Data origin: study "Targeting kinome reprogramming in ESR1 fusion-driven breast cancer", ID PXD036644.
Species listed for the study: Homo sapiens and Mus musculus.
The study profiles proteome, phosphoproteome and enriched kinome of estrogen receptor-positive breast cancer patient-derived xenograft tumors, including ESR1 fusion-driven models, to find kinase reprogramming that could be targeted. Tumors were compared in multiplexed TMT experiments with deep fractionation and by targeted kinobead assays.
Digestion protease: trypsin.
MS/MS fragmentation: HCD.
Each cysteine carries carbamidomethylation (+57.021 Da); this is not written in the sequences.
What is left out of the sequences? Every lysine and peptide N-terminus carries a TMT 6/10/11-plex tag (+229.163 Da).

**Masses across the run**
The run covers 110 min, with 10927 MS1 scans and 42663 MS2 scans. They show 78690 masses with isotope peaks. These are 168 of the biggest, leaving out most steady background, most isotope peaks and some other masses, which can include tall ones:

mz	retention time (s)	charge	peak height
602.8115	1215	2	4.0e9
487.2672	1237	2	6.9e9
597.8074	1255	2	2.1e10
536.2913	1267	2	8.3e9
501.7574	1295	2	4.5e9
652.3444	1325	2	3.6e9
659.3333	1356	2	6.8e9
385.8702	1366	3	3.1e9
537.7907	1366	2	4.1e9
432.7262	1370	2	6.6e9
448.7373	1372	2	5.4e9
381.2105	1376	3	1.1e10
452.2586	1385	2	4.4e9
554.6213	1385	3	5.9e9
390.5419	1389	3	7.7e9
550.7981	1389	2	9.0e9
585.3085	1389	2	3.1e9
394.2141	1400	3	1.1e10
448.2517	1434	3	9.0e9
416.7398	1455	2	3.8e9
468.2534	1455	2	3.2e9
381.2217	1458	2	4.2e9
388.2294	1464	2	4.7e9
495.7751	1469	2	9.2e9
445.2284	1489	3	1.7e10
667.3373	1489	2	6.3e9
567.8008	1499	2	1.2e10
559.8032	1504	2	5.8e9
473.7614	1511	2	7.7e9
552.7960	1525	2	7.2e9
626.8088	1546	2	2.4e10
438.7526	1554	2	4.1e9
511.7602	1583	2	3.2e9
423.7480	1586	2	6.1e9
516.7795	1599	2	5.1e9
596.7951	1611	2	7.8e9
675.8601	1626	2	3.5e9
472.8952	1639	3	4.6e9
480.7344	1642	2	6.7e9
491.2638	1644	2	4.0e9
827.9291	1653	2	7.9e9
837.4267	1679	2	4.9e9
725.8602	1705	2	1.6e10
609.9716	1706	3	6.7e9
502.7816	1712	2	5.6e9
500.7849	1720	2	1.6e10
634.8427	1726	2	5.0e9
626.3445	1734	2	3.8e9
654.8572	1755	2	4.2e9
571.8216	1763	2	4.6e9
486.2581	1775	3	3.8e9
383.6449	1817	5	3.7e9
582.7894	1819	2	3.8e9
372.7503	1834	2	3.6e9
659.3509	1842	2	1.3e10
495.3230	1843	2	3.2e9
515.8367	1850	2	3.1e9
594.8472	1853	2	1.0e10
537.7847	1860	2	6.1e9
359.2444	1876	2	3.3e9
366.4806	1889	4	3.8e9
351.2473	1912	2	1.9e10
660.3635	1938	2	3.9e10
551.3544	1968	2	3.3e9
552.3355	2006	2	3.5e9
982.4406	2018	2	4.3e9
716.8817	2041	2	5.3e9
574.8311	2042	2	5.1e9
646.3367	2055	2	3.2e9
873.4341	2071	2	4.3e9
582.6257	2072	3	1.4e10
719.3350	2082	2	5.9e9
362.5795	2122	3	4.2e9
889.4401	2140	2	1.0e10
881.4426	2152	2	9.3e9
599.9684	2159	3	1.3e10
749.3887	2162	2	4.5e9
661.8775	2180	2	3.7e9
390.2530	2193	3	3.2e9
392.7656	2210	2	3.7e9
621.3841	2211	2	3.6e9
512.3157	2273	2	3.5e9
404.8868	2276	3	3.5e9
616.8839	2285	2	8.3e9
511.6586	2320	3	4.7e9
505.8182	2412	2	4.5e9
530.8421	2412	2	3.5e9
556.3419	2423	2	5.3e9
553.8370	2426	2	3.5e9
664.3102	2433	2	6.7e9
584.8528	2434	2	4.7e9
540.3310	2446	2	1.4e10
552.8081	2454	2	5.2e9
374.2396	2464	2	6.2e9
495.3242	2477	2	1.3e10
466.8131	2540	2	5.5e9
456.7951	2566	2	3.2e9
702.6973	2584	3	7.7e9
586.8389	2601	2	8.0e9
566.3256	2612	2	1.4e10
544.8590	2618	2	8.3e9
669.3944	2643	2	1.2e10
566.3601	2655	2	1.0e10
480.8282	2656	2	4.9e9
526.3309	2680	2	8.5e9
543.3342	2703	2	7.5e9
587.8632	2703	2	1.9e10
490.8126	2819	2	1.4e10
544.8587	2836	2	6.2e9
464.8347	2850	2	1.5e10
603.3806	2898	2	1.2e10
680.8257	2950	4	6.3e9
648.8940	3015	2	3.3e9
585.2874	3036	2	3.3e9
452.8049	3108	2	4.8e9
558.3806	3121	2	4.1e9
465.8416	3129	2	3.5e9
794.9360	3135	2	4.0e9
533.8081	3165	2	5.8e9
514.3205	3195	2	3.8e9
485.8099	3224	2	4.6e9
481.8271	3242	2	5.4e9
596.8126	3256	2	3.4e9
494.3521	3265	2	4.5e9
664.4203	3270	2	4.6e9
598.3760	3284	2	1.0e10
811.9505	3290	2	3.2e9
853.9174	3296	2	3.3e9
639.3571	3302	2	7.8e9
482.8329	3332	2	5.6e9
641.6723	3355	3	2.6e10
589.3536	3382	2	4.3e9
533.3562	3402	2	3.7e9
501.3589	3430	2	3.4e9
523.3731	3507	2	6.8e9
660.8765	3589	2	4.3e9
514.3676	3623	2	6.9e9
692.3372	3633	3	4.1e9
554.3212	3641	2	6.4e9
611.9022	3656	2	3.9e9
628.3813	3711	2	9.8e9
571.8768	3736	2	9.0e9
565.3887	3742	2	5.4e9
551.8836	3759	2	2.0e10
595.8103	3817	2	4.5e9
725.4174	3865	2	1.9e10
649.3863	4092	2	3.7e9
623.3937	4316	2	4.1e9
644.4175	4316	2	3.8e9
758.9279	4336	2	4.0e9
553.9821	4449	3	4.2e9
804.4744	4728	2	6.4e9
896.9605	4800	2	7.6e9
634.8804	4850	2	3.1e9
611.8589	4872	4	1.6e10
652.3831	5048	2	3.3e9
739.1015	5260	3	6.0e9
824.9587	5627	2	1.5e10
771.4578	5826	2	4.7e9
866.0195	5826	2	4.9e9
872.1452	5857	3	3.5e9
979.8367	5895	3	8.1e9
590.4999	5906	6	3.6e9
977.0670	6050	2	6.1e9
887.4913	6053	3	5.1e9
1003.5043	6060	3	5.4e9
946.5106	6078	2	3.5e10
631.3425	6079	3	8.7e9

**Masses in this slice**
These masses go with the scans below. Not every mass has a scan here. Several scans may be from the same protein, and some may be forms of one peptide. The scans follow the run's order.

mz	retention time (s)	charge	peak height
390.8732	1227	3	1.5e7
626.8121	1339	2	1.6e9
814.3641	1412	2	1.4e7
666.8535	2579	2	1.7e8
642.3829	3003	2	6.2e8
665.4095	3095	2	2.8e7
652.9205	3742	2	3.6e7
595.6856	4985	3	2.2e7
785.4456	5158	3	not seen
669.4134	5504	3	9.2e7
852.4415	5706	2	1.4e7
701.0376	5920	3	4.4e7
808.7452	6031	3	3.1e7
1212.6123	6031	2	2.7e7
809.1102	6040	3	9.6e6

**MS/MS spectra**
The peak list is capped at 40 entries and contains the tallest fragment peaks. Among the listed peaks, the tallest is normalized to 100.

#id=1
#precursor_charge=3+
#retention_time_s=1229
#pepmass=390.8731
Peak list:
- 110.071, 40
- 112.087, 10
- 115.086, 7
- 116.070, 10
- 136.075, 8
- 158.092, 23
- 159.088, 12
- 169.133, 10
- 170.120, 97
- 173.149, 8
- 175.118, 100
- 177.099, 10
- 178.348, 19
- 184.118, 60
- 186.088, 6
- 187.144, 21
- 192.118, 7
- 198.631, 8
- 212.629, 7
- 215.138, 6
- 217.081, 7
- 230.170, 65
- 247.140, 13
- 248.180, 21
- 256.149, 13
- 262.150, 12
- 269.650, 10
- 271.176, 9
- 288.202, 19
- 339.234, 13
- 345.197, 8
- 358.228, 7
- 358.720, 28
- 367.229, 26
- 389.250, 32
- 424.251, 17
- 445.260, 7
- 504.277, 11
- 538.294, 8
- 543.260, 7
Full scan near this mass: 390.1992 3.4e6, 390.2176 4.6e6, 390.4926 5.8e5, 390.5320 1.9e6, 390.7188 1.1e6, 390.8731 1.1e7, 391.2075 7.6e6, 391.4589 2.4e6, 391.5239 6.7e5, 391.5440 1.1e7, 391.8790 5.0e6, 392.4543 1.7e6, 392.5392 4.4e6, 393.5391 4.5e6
Best match: HGNEDTIR (99%)
Annotated peaks: y(1) 175.118, whole tag 230.170, b(1)++ 184.118, imm(H) 110.071, y(3) 389.250, b(1) 367.229, y(1)-NH3 158.092, int TI-CO 187.144, y(2) 288.202, b(2) 424.251, a(1) 339.234, y(4) 504.277, imm(R-NH3) 112.087, b(3)++ 269.650, y(2)-NH3 271.176, b(3) 538.294, b(2)++ 212.629, int DT 217.081, int TI 215.138

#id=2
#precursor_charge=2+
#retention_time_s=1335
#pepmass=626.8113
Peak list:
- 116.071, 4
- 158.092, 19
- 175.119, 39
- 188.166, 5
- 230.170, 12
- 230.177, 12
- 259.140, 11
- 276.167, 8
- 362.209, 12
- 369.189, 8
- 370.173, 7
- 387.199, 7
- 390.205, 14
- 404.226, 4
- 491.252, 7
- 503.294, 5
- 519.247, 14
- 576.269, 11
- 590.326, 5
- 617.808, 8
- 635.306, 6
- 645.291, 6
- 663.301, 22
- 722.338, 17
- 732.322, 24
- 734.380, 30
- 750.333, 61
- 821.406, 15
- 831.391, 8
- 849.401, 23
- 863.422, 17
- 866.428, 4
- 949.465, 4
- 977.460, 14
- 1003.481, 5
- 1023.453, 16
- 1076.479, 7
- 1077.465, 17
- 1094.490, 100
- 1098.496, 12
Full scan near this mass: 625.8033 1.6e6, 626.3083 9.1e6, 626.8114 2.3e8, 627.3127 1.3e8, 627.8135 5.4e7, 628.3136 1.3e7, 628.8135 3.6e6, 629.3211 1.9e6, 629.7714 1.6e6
Best match: CEGSSVQTR (99%)
Annotated peaks: b(5) 750.333, y(1) 175.119, y(7) 734.380, b(5)-H2O 732.322, b(6) 849.401, b(4) 663.301, y(1)-NH3 158.092, a(5) 722.338, y(8) 863.422, a(6) 821.406, b(1) 390.205, b(7) 977.460, b(2) 519.247, whole tag 230.170, a(1) 362.209, y(2)-NH3 259.140, b(3) 576.269, b(6)-H2O 831.391, p-H2O++ 617.808, y(2) 276.167, a(2) 491.252, y(3)-NH3 387.199, a(4) 635.306, b(4)-H2O 645.291, y(5) 590.326, y(4) 503.294, y(3) 404.226, a(7) 949.465

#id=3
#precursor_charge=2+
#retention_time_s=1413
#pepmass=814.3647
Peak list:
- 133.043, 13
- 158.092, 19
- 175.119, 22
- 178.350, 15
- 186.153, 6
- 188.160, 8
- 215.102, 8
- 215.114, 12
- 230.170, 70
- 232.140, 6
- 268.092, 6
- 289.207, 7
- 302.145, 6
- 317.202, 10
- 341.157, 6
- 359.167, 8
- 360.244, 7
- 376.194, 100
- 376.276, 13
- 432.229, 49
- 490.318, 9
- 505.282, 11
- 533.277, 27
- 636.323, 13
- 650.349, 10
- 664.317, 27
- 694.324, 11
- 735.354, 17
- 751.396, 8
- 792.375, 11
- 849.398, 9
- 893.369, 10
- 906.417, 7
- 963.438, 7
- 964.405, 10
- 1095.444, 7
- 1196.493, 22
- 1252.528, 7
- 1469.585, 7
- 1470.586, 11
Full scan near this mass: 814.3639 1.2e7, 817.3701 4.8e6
Best match: SDTMAGGGGSSDGSGR (99%)
Annotated peaks: y(4) 376.194, whole tag 230.170, b(2) 432.229, b(4) 664.317, b(3) 533.277, y(14) 1196.493, y(1) 175.119, y(1)-NH3 158.092, b(5) 735.354, a(4) 636.323, y(2)-NH3 215.114, b(6) 792.375, a(3) 505.282, b(1) 317.202, y(11) 893.369, y(12) 964.405, b(7) 849.398, y(4)-NH3 359.167, a(1) 289.207, y(13) 1095.444, b(12) 1252.528, b(9) 963.438, b(8) 906.417, y(3)-NH3 302.145, y(2) 232.140

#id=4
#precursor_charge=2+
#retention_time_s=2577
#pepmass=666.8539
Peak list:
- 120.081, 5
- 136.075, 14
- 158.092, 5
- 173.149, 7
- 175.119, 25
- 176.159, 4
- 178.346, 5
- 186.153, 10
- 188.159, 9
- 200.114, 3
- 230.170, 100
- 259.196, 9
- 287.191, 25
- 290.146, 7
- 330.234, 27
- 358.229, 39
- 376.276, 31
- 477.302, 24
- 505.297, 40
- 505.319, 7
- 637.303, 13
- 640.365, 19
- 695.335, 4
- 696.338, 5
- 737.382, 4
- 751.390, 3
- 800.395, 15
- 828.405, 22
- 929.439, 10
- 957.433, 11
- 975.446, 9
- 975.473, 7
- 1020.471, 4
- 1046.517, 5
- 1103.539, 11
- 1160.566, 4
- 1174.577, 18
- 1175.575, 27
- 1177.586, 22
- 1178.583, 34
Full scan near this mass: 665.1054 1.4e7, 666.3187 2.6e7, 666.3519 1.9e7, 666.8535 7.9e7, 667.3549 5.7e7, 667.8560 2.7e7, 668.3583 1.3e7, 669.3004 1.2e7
Best match: GAFYCEK (98%)
Annotated peaks: whole tag 230.170, b(3) 505.297, b(2) 358.229, y(1) 376.276, a(2) 330.234, b(1) 287.191, a(3) 477.302, imm(Y) 136.075, b(6) 957.433, a(6) 929.439, a(1) 259.196, y(2) 505.319, y(5) 975.473, y(6) 1046.517, imm(F) 120.081

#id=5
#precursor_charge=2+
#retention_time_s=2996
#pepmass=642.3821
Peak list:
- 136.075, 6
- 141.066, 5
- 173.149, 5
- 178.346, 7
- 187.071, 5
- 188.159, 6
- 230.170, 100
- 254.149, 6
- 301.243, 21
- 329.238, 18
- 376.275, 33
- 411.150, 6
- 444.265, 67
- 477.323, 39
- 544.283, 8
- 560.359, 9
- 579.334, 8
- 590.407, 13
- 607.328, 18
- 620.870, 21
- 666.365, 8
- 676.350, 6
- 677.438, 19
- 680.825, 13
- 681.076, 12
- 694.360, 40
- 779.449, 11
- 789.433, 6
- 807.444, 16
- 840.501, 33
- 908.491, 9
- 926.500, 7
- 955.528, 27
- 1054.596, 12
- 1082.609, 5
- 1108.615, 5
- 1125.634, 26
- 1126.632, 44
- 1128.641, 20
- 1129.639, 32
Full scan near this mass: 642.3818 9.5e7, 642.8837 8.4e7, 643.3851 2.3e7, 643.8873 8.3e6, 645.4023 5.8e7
Best match: VDYSITK (99%)
Annotated peaks: whole tag 230.170, b(2) 444.265, b(4) 694.360, y(2) 477.323, y(1) 376.275, y(5) 840.501, y(6) 955.528, a(1) 301.243, y(4) 677.438, b(1) 329.238, b(3) 607.328, b(5) 807.444, y(3) 590.407, a(5) 779.449, b(6) 908.491, a(3) 579.334, a(4) 666.365, b(4)-H2O 676.350, imm(Y) 136.075, b(5)-H2O 789.433

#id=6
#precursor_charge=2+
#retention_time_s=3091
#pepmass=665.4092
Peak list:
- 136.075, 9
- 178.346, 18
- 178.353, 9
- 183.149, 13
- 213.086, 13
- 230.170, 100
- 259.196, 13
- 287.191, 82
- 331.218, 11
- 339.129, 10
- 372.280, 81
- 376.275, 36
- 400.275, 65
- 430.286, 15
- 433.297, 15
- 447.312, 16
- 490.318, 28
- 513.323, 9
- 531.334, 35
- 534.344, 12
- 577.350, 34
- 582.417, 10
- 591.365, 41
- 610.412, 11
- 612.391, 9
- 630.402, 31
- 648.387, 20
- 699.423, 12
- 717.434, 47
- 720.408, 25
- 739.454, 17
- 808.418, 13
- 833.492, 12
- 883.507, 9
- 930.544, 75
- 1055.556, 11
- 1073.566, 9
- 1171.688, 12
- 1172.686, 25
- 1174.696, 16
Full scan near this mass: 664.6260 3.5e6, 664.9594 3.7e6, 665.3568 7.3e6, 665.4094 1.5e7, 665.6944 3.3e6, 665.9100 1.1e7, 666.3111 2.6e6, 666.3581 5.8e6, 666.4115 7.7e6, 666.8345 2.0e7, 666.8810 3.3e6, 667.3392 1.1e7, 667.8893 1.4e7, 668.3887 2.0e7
Best match: GLPLEGSAK (99%)
Annotated peaks: whole tag 230.170, b(1) 287.191, a(2) 372.280, y(7) 930.544, b(2) 400.275, y(4) 591.365, y(1) 376.275, y(5) 720.408, b(5) 739.454, y(2) 447.312, y(2)-NH3 430.286, a(1) 259.196, y(6) 833.492, y(3) 534.344, b(4) 610.412, a(4) 582.417, b(7) 883.507

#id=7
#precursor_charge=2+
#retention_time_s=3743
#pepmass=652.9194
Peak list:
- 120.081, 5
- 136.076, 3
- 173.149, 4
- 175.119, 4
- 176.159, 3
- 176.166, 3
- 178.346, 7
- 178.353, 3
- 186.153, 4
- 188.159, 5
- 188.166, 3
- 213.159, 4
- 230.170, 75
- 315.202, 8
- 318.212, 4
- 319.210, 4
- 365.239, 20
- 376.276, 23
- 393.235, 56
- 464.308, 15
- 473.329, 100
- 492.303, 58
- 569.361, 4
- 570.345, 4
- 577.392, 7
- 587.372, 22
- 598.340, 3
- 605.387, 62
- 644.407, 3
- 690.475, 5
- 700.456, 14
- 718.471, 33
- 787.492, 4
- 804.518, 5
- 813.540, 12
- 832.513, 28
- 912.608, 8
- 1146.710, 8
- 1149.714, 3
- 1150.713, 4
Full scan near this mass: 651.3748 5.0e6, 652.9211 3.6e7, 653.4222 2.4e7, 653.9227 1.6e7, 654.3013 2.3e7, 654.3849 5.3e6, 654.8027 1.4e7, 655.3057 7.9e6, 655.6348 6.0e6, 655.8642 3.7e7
Best match: YVLLNPK (99%)
Annotated peaks: y(2) 473.329, whole tag 230.170, b(3) 605.387, b(2) 492.303, b(1) 393.235, b(4) 718.471, b(5) 832.513, y(1) 376.276, y(3) 587.372, a(1) 365.239, a(2) 464.308, y(4) 700.456, y(5) 813.540, y(6) 912.608, a(3) 577.392, a(5) 804.518, a(4) 690.475, y(3)-NH3 570.345, int VL 213.159, y(3)-H2O 569.361, p-NH3++ 644.407, imm(Y) 136.076

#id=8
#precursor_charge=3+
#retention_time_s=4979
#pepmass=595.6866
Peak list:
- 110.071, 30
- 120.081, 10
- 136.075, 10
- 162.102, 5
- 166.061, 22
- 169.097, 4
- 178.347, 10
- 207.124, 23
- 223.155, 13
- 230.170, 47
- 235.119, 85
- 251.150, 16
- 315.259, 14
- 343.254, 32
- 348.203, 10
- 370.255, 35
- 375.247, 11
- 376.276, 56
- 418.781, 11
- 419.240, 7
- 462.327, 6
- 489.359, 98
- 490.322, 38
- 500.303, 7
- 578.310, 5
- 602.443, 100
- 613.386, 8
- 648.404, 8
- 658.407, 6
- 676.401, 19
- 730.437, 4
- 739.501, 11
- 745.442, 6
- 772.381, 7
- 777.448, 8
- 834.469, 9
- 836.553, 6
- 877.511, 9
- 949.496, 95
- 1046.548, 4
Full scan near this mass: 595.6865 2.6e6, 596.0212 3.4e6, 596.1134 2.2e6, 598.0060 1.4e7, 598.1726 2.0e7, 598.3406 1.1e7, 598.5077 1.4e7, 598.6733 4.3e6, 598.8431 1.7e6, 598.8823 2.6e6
Best match: LFWTGDPHLIK (99%)
Annotated peaks: y(3) 602.443, y(2) 489.359, b(6) 949.496, int PH 235.119, y(1) 376.276, whole tag 230.170, b(2) 490.322, y(4)++ 370.255, b(1) 343.254, imm(H) 110.071, int PH-CO 207.124, b(3) 676.401, int HL 251.150, a(1) 315.259, int HL-CO 223.155, y(4) 739.501, y(5)++ 418.781, imm(F) 120.081, int PHL 348.203, b(5) 834.469, a(3) 648.404, b(4) 777.448, a(2) 462.327, y(5) 836.553, b(7) 1046.548

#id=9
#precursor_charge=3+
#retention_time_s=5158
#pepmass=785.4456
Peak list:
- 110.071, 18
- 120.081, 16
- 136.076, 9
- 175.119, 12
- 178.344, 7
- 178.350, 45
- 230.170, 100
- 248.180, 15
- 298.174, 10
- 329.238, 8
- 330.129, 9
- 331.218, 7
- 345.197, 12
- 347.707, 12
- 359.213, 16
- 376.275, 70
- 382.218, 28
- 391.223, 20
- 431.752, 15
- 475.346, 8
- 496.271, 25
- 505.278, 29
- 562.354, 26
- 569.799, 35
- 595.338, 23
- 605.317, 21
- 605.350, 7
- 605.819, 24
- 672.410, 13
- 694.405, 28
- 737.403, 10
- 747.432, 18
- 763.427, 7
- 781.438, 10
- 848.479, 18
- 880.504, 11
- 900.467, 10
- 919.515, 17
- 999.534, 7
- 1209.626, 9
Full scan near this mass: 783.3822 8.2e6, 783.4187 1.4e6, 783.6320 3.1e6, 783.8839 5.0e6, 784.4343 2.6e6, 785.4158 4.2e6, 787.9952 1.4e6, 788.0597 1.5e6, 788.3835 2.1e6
Best match: Q[+0.9840]HVVSVEEALLATGQWK (90%)
Annotated peaks: whole tag 230.170, y(1) 376.275, b(8)++ 569.799, b(7)++ 505.278, b(5)-H2O++ 382.218, b(4) 694.405, y(2) 562.354, b(2) 496.271, b(9)++ isotope 605.819, b(3) 595.338, b(9)++ 605.317, b(5)++ 391.223, y(5) 848.479, imm(H) 110.071, y(4) 747.432, y(6) 919.515, b(1) 359.213, b(6)-H2O++ 431.752, b(4)++ 347.707, b(6) 880.504, b(5) 781.438, b(3)++ 298.174, int EEA 330.129, b(9) 1209.626, a(1) 331.218, b(5)-H2O 763.427

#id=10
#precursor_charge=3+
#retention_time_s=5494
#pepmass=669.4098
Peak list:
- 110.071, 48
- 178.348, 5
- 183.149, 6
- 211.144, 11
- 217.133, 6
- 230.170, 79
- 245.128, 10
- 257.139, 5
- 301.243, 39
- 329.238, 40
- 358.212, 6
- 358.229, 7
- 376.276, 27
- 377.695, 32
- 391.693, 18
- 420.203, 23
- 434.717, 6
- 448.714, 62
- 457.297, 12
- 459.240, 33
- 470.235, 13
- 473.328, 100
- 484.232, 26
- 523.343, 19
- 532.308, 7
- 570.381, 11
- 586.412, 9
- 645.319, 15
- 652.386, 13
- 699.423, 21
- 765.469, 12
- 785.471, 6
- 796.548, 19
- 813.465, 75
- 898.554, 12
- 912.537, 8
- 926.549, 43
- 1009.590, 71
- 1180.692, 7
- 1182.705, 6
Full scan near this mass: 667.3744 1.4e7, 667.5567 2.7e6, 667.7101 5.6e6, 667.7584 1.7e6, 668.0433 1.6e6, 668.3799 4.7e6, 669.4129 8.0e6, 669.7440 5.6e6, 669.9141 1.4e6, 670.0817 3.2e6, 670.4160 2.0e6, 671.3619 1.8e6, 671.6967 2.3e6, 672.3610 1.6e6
Best match: QVLENIHFPLIPK (99%)
Annotated peaks: y(2) 473.328, whole tag 230.170, b(5) 813.465, imm(H) 110.071, b(6) 926.549, y(1) 376.276, b(4) 699.423, y(5) 796.548, b(2) 457.297, a(6) 898.554, b(3) 570.381, y(3) 586.412, b(7)++ 532.308, b(1) 358.229, a(5) 785.471, int FPL 358.212

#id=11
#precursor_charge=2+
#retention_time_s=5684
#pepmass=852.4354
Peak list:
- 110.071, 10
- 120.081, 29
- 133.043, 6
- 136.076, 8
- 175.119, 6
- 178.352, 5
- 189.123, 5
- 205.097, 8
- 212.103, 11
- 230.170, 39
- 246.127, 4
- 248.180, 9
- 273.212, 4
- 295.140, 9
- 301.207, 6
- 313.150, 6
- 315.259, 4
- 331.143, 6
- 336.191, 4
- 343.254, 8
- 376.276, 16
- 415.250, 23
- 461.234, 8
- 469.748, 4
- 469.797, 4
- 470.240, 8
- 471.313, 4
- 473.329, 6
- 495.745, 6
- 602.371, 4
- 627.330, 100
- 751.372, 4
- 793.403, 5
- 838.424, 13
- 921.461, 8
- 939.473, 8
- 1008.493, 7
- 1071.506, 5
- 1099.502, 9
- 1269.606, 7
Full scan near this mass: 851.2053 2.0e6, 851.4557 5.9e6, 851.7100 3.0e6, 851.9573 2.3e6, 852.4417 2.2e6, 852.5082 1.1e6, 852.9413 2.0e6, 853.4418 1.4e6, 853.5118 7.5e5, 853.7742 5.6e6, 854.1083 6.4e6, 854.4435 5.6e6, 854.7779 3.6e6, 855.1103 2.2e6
Best match: ANPDPNTCLGVFGL (99%)
Annotated peaks: b(4) 627.330, whole tag 230.170, imm(F) 120.081, b(2) 415.250, b(6) 838.424, int NP 212.103, int PNT-H2O 295.140, b(8) 1099.502, b(7) 939.473, b(7)-H2O 921.461, int FG 205.097, b(10) 1269.606, int PNT 313.150, b(1) 301.207, int CLG 331.143, imm(C(cam)) 133.043, a(8) 1071.506, y(2) 189.123, a(1) 273.212, y(3) 336.191

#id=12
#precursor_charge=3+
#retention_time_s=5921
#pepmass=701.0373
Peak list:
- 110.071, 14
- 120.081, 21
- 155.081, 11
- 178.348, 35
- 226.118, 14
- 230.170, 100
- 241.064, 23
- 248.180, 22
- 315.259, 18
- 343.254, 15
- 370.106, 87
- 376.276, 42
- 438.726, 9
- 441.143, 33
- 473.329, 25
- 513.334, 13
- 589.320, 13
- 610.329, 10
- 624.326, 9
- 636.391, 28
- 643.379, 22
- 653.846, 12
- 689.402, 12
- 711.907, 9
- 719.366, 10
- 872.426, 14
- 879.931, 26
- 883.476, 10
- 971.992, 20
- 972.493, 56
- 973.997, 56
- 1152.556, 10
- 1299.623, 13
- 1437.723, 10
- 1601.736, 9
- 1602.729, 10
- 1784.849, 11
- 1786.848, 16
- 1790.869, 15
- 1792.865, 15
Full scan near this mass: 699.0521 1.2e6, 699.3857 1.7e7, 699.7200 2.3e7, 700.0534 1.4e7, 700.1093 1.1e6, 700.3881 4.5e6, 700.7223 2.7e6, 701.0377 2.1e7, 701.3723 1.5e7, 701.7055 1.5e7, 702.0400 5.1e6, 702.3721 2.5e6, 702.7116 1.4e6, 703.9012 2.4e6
Best match: ISATSIFFESMPYK with a sodium ion in place of a proton (+21.982 Da) (unlocalised) (40%); or something else (60%)
Annotated peaks: whole tag 230.170, int E[+21.9819]SM 370.106, y(1) 376.276, y(3) 636.391, y(13)++ 879.931, a(3) 473.329, imm(F) 120.081, a(1) 315.259, b(1) 343.254, y(8) 1299.623, b(5) 689.402, y(7) 1152.556

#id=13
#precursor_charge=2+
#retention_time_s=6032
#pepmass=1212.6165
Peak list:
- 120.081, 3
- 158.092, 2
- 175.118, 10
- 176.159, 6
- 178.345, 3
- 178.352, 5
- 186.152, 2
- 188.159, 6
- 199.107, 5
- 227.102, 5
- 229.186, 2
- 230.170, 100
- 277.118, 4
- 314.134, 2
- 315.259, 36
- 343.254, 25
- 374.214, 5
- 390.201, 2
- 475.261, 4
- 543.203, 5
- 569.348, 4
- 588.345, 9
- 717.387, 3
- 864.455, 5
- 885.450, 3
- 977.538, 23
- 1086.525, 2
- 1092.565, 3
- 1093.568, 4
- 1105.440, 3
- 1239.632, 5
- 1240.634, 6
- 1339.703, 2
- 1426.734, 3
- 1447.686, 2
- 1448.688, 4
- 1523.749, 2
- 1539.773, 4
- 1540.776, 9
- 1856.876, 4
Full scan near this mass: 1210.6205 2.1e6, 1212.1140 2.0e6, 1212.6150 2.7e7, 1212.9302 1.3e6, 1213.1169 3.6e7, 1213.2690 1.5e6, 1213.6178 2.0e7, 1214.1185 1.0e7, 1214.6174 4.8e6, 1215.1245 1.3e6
Best match: IPESGGDNSVFDIFELTGAAR (99%)
Annotated peaks: whole tag 230.170, a(1) 315.259, b(1) 343.254, y(9) 977.538, y(1) 175.118, y(6) 588.345, y(11) isotope 1240.634, y(8) 864.455, int PE 227.102, y(11) 1239.632, int PESGGD 543.203, int PE-CO 199.107, y(4) 374.214, y(5) 475.261, b(3) 569.348, y(14) 1539.773, y(10) isotope 1093.568, b(12) isotope 1448.688, int FE 277.118, b(7) 885.450, y(10) 1092.565, y(7) 717.387, imm(F) 120.081, b(9) 1086.525, int PES 314.134, y(1)-NH3 158.092, int IFE 390.201, b(12) 1447.686

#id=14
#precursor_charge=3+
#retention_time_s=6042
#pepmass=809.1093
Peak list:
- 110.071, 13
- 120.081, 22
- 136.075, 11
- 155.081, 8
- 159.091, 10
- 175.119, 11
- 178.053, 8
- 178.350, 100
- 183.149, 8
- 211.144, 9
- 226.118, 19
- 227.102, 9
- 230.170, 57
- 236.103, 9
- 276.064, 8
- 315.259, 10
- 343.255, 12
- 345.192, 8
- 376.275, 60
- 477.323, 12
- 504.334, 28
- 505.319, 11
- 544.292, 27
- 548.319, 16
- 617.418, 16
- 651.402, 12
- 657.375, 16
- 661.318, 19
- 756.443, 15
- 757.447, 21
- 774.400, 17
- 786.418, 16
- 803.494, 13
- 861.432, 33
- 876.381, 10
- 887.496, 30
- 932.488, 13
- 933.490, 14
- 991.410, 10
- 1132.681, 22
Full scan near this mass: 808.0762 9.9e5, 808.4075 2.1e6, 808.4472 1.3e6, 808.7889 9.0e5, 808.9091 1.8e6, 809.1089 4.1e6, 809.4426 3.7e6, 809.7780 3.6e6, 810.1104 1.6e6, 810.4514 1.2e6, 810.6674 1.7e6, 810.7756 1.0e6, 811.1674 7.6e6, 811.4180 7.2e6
Best match: DGQMLSPSSLYTIWLQK (99%)
Annotated peaks: y(1) 376.275, whole tag 230.170, b(6) 861.432, y(2) 504.334, b(4) 661.318, b(5) 774.400, y(3) 617.418, y(4) 803.494, imm(Y) 136.075, imm(W) 159.091

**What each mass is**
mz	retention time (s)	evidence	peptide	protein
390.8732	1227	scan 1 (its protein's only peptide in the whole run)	HGNEDTIR	Xab2 (rests on one peptide)
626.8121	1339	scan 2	CEGSSVQTR	THBS1
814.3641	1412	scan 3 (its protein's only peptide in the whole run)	SDTMAGGGGSSDGSGR	TERF2 (rests on one peptide)
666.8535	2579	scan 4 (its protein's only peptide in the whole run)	GAFYCEK	SMPDL3B (rests on one peptide)
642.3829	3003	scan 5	VDYSITK	TRA2A
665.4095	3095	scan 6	GLPLEGSAK	RBBP5
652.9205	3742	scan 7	YVLLNPK	USP36
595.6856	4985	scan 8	LFWTGDPHLIK	NBAS
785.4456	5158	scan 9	Q[+0.9840]HVVSVEEALLATGQWK	THBS1
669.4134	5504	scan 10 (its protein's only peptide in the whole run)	QVLENIHFPLIPK	KLHL36 (rests on one peptide)
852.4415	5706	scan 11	ANPDPNTCLGVFGL	TRA2A
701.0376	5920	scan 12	ISATSIFFESMPYK + a sodium ion in place of a proton (+21.982 Da) (site open) (only a guess)	Shmt2 (or a close relative), if the peptide is right
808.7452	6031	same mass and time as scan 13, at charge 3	IPESGGDNSVFDIFELTGAAR	THBS1
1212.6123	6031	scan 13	IPESGGDNSVFDIFELTGAAR	THBS1
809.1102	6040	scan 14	DGQMLSPSSLYTIWLQK	NBAS

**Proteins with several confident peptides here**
- Scans 2, 9 and 13: 3 peptides of Thrombospondin-1 (THBS1, P07996). These scans cover residues 21-41, 138-154 and 413-421 of its 1170 residues.
- Scans 5 and 11: 2 peptides of Transformer-2 protein homolog alpha (TRA2A, Q13595). These scans cover residues 113-126 and 192-198 of its 282 residues.
- Scans 8 and 14: 2 peptides of NBAS subunit of NRZ tethering complex (NBAS, A2RRP1). These scans cover residues 1837-1864 of its 2371 residues.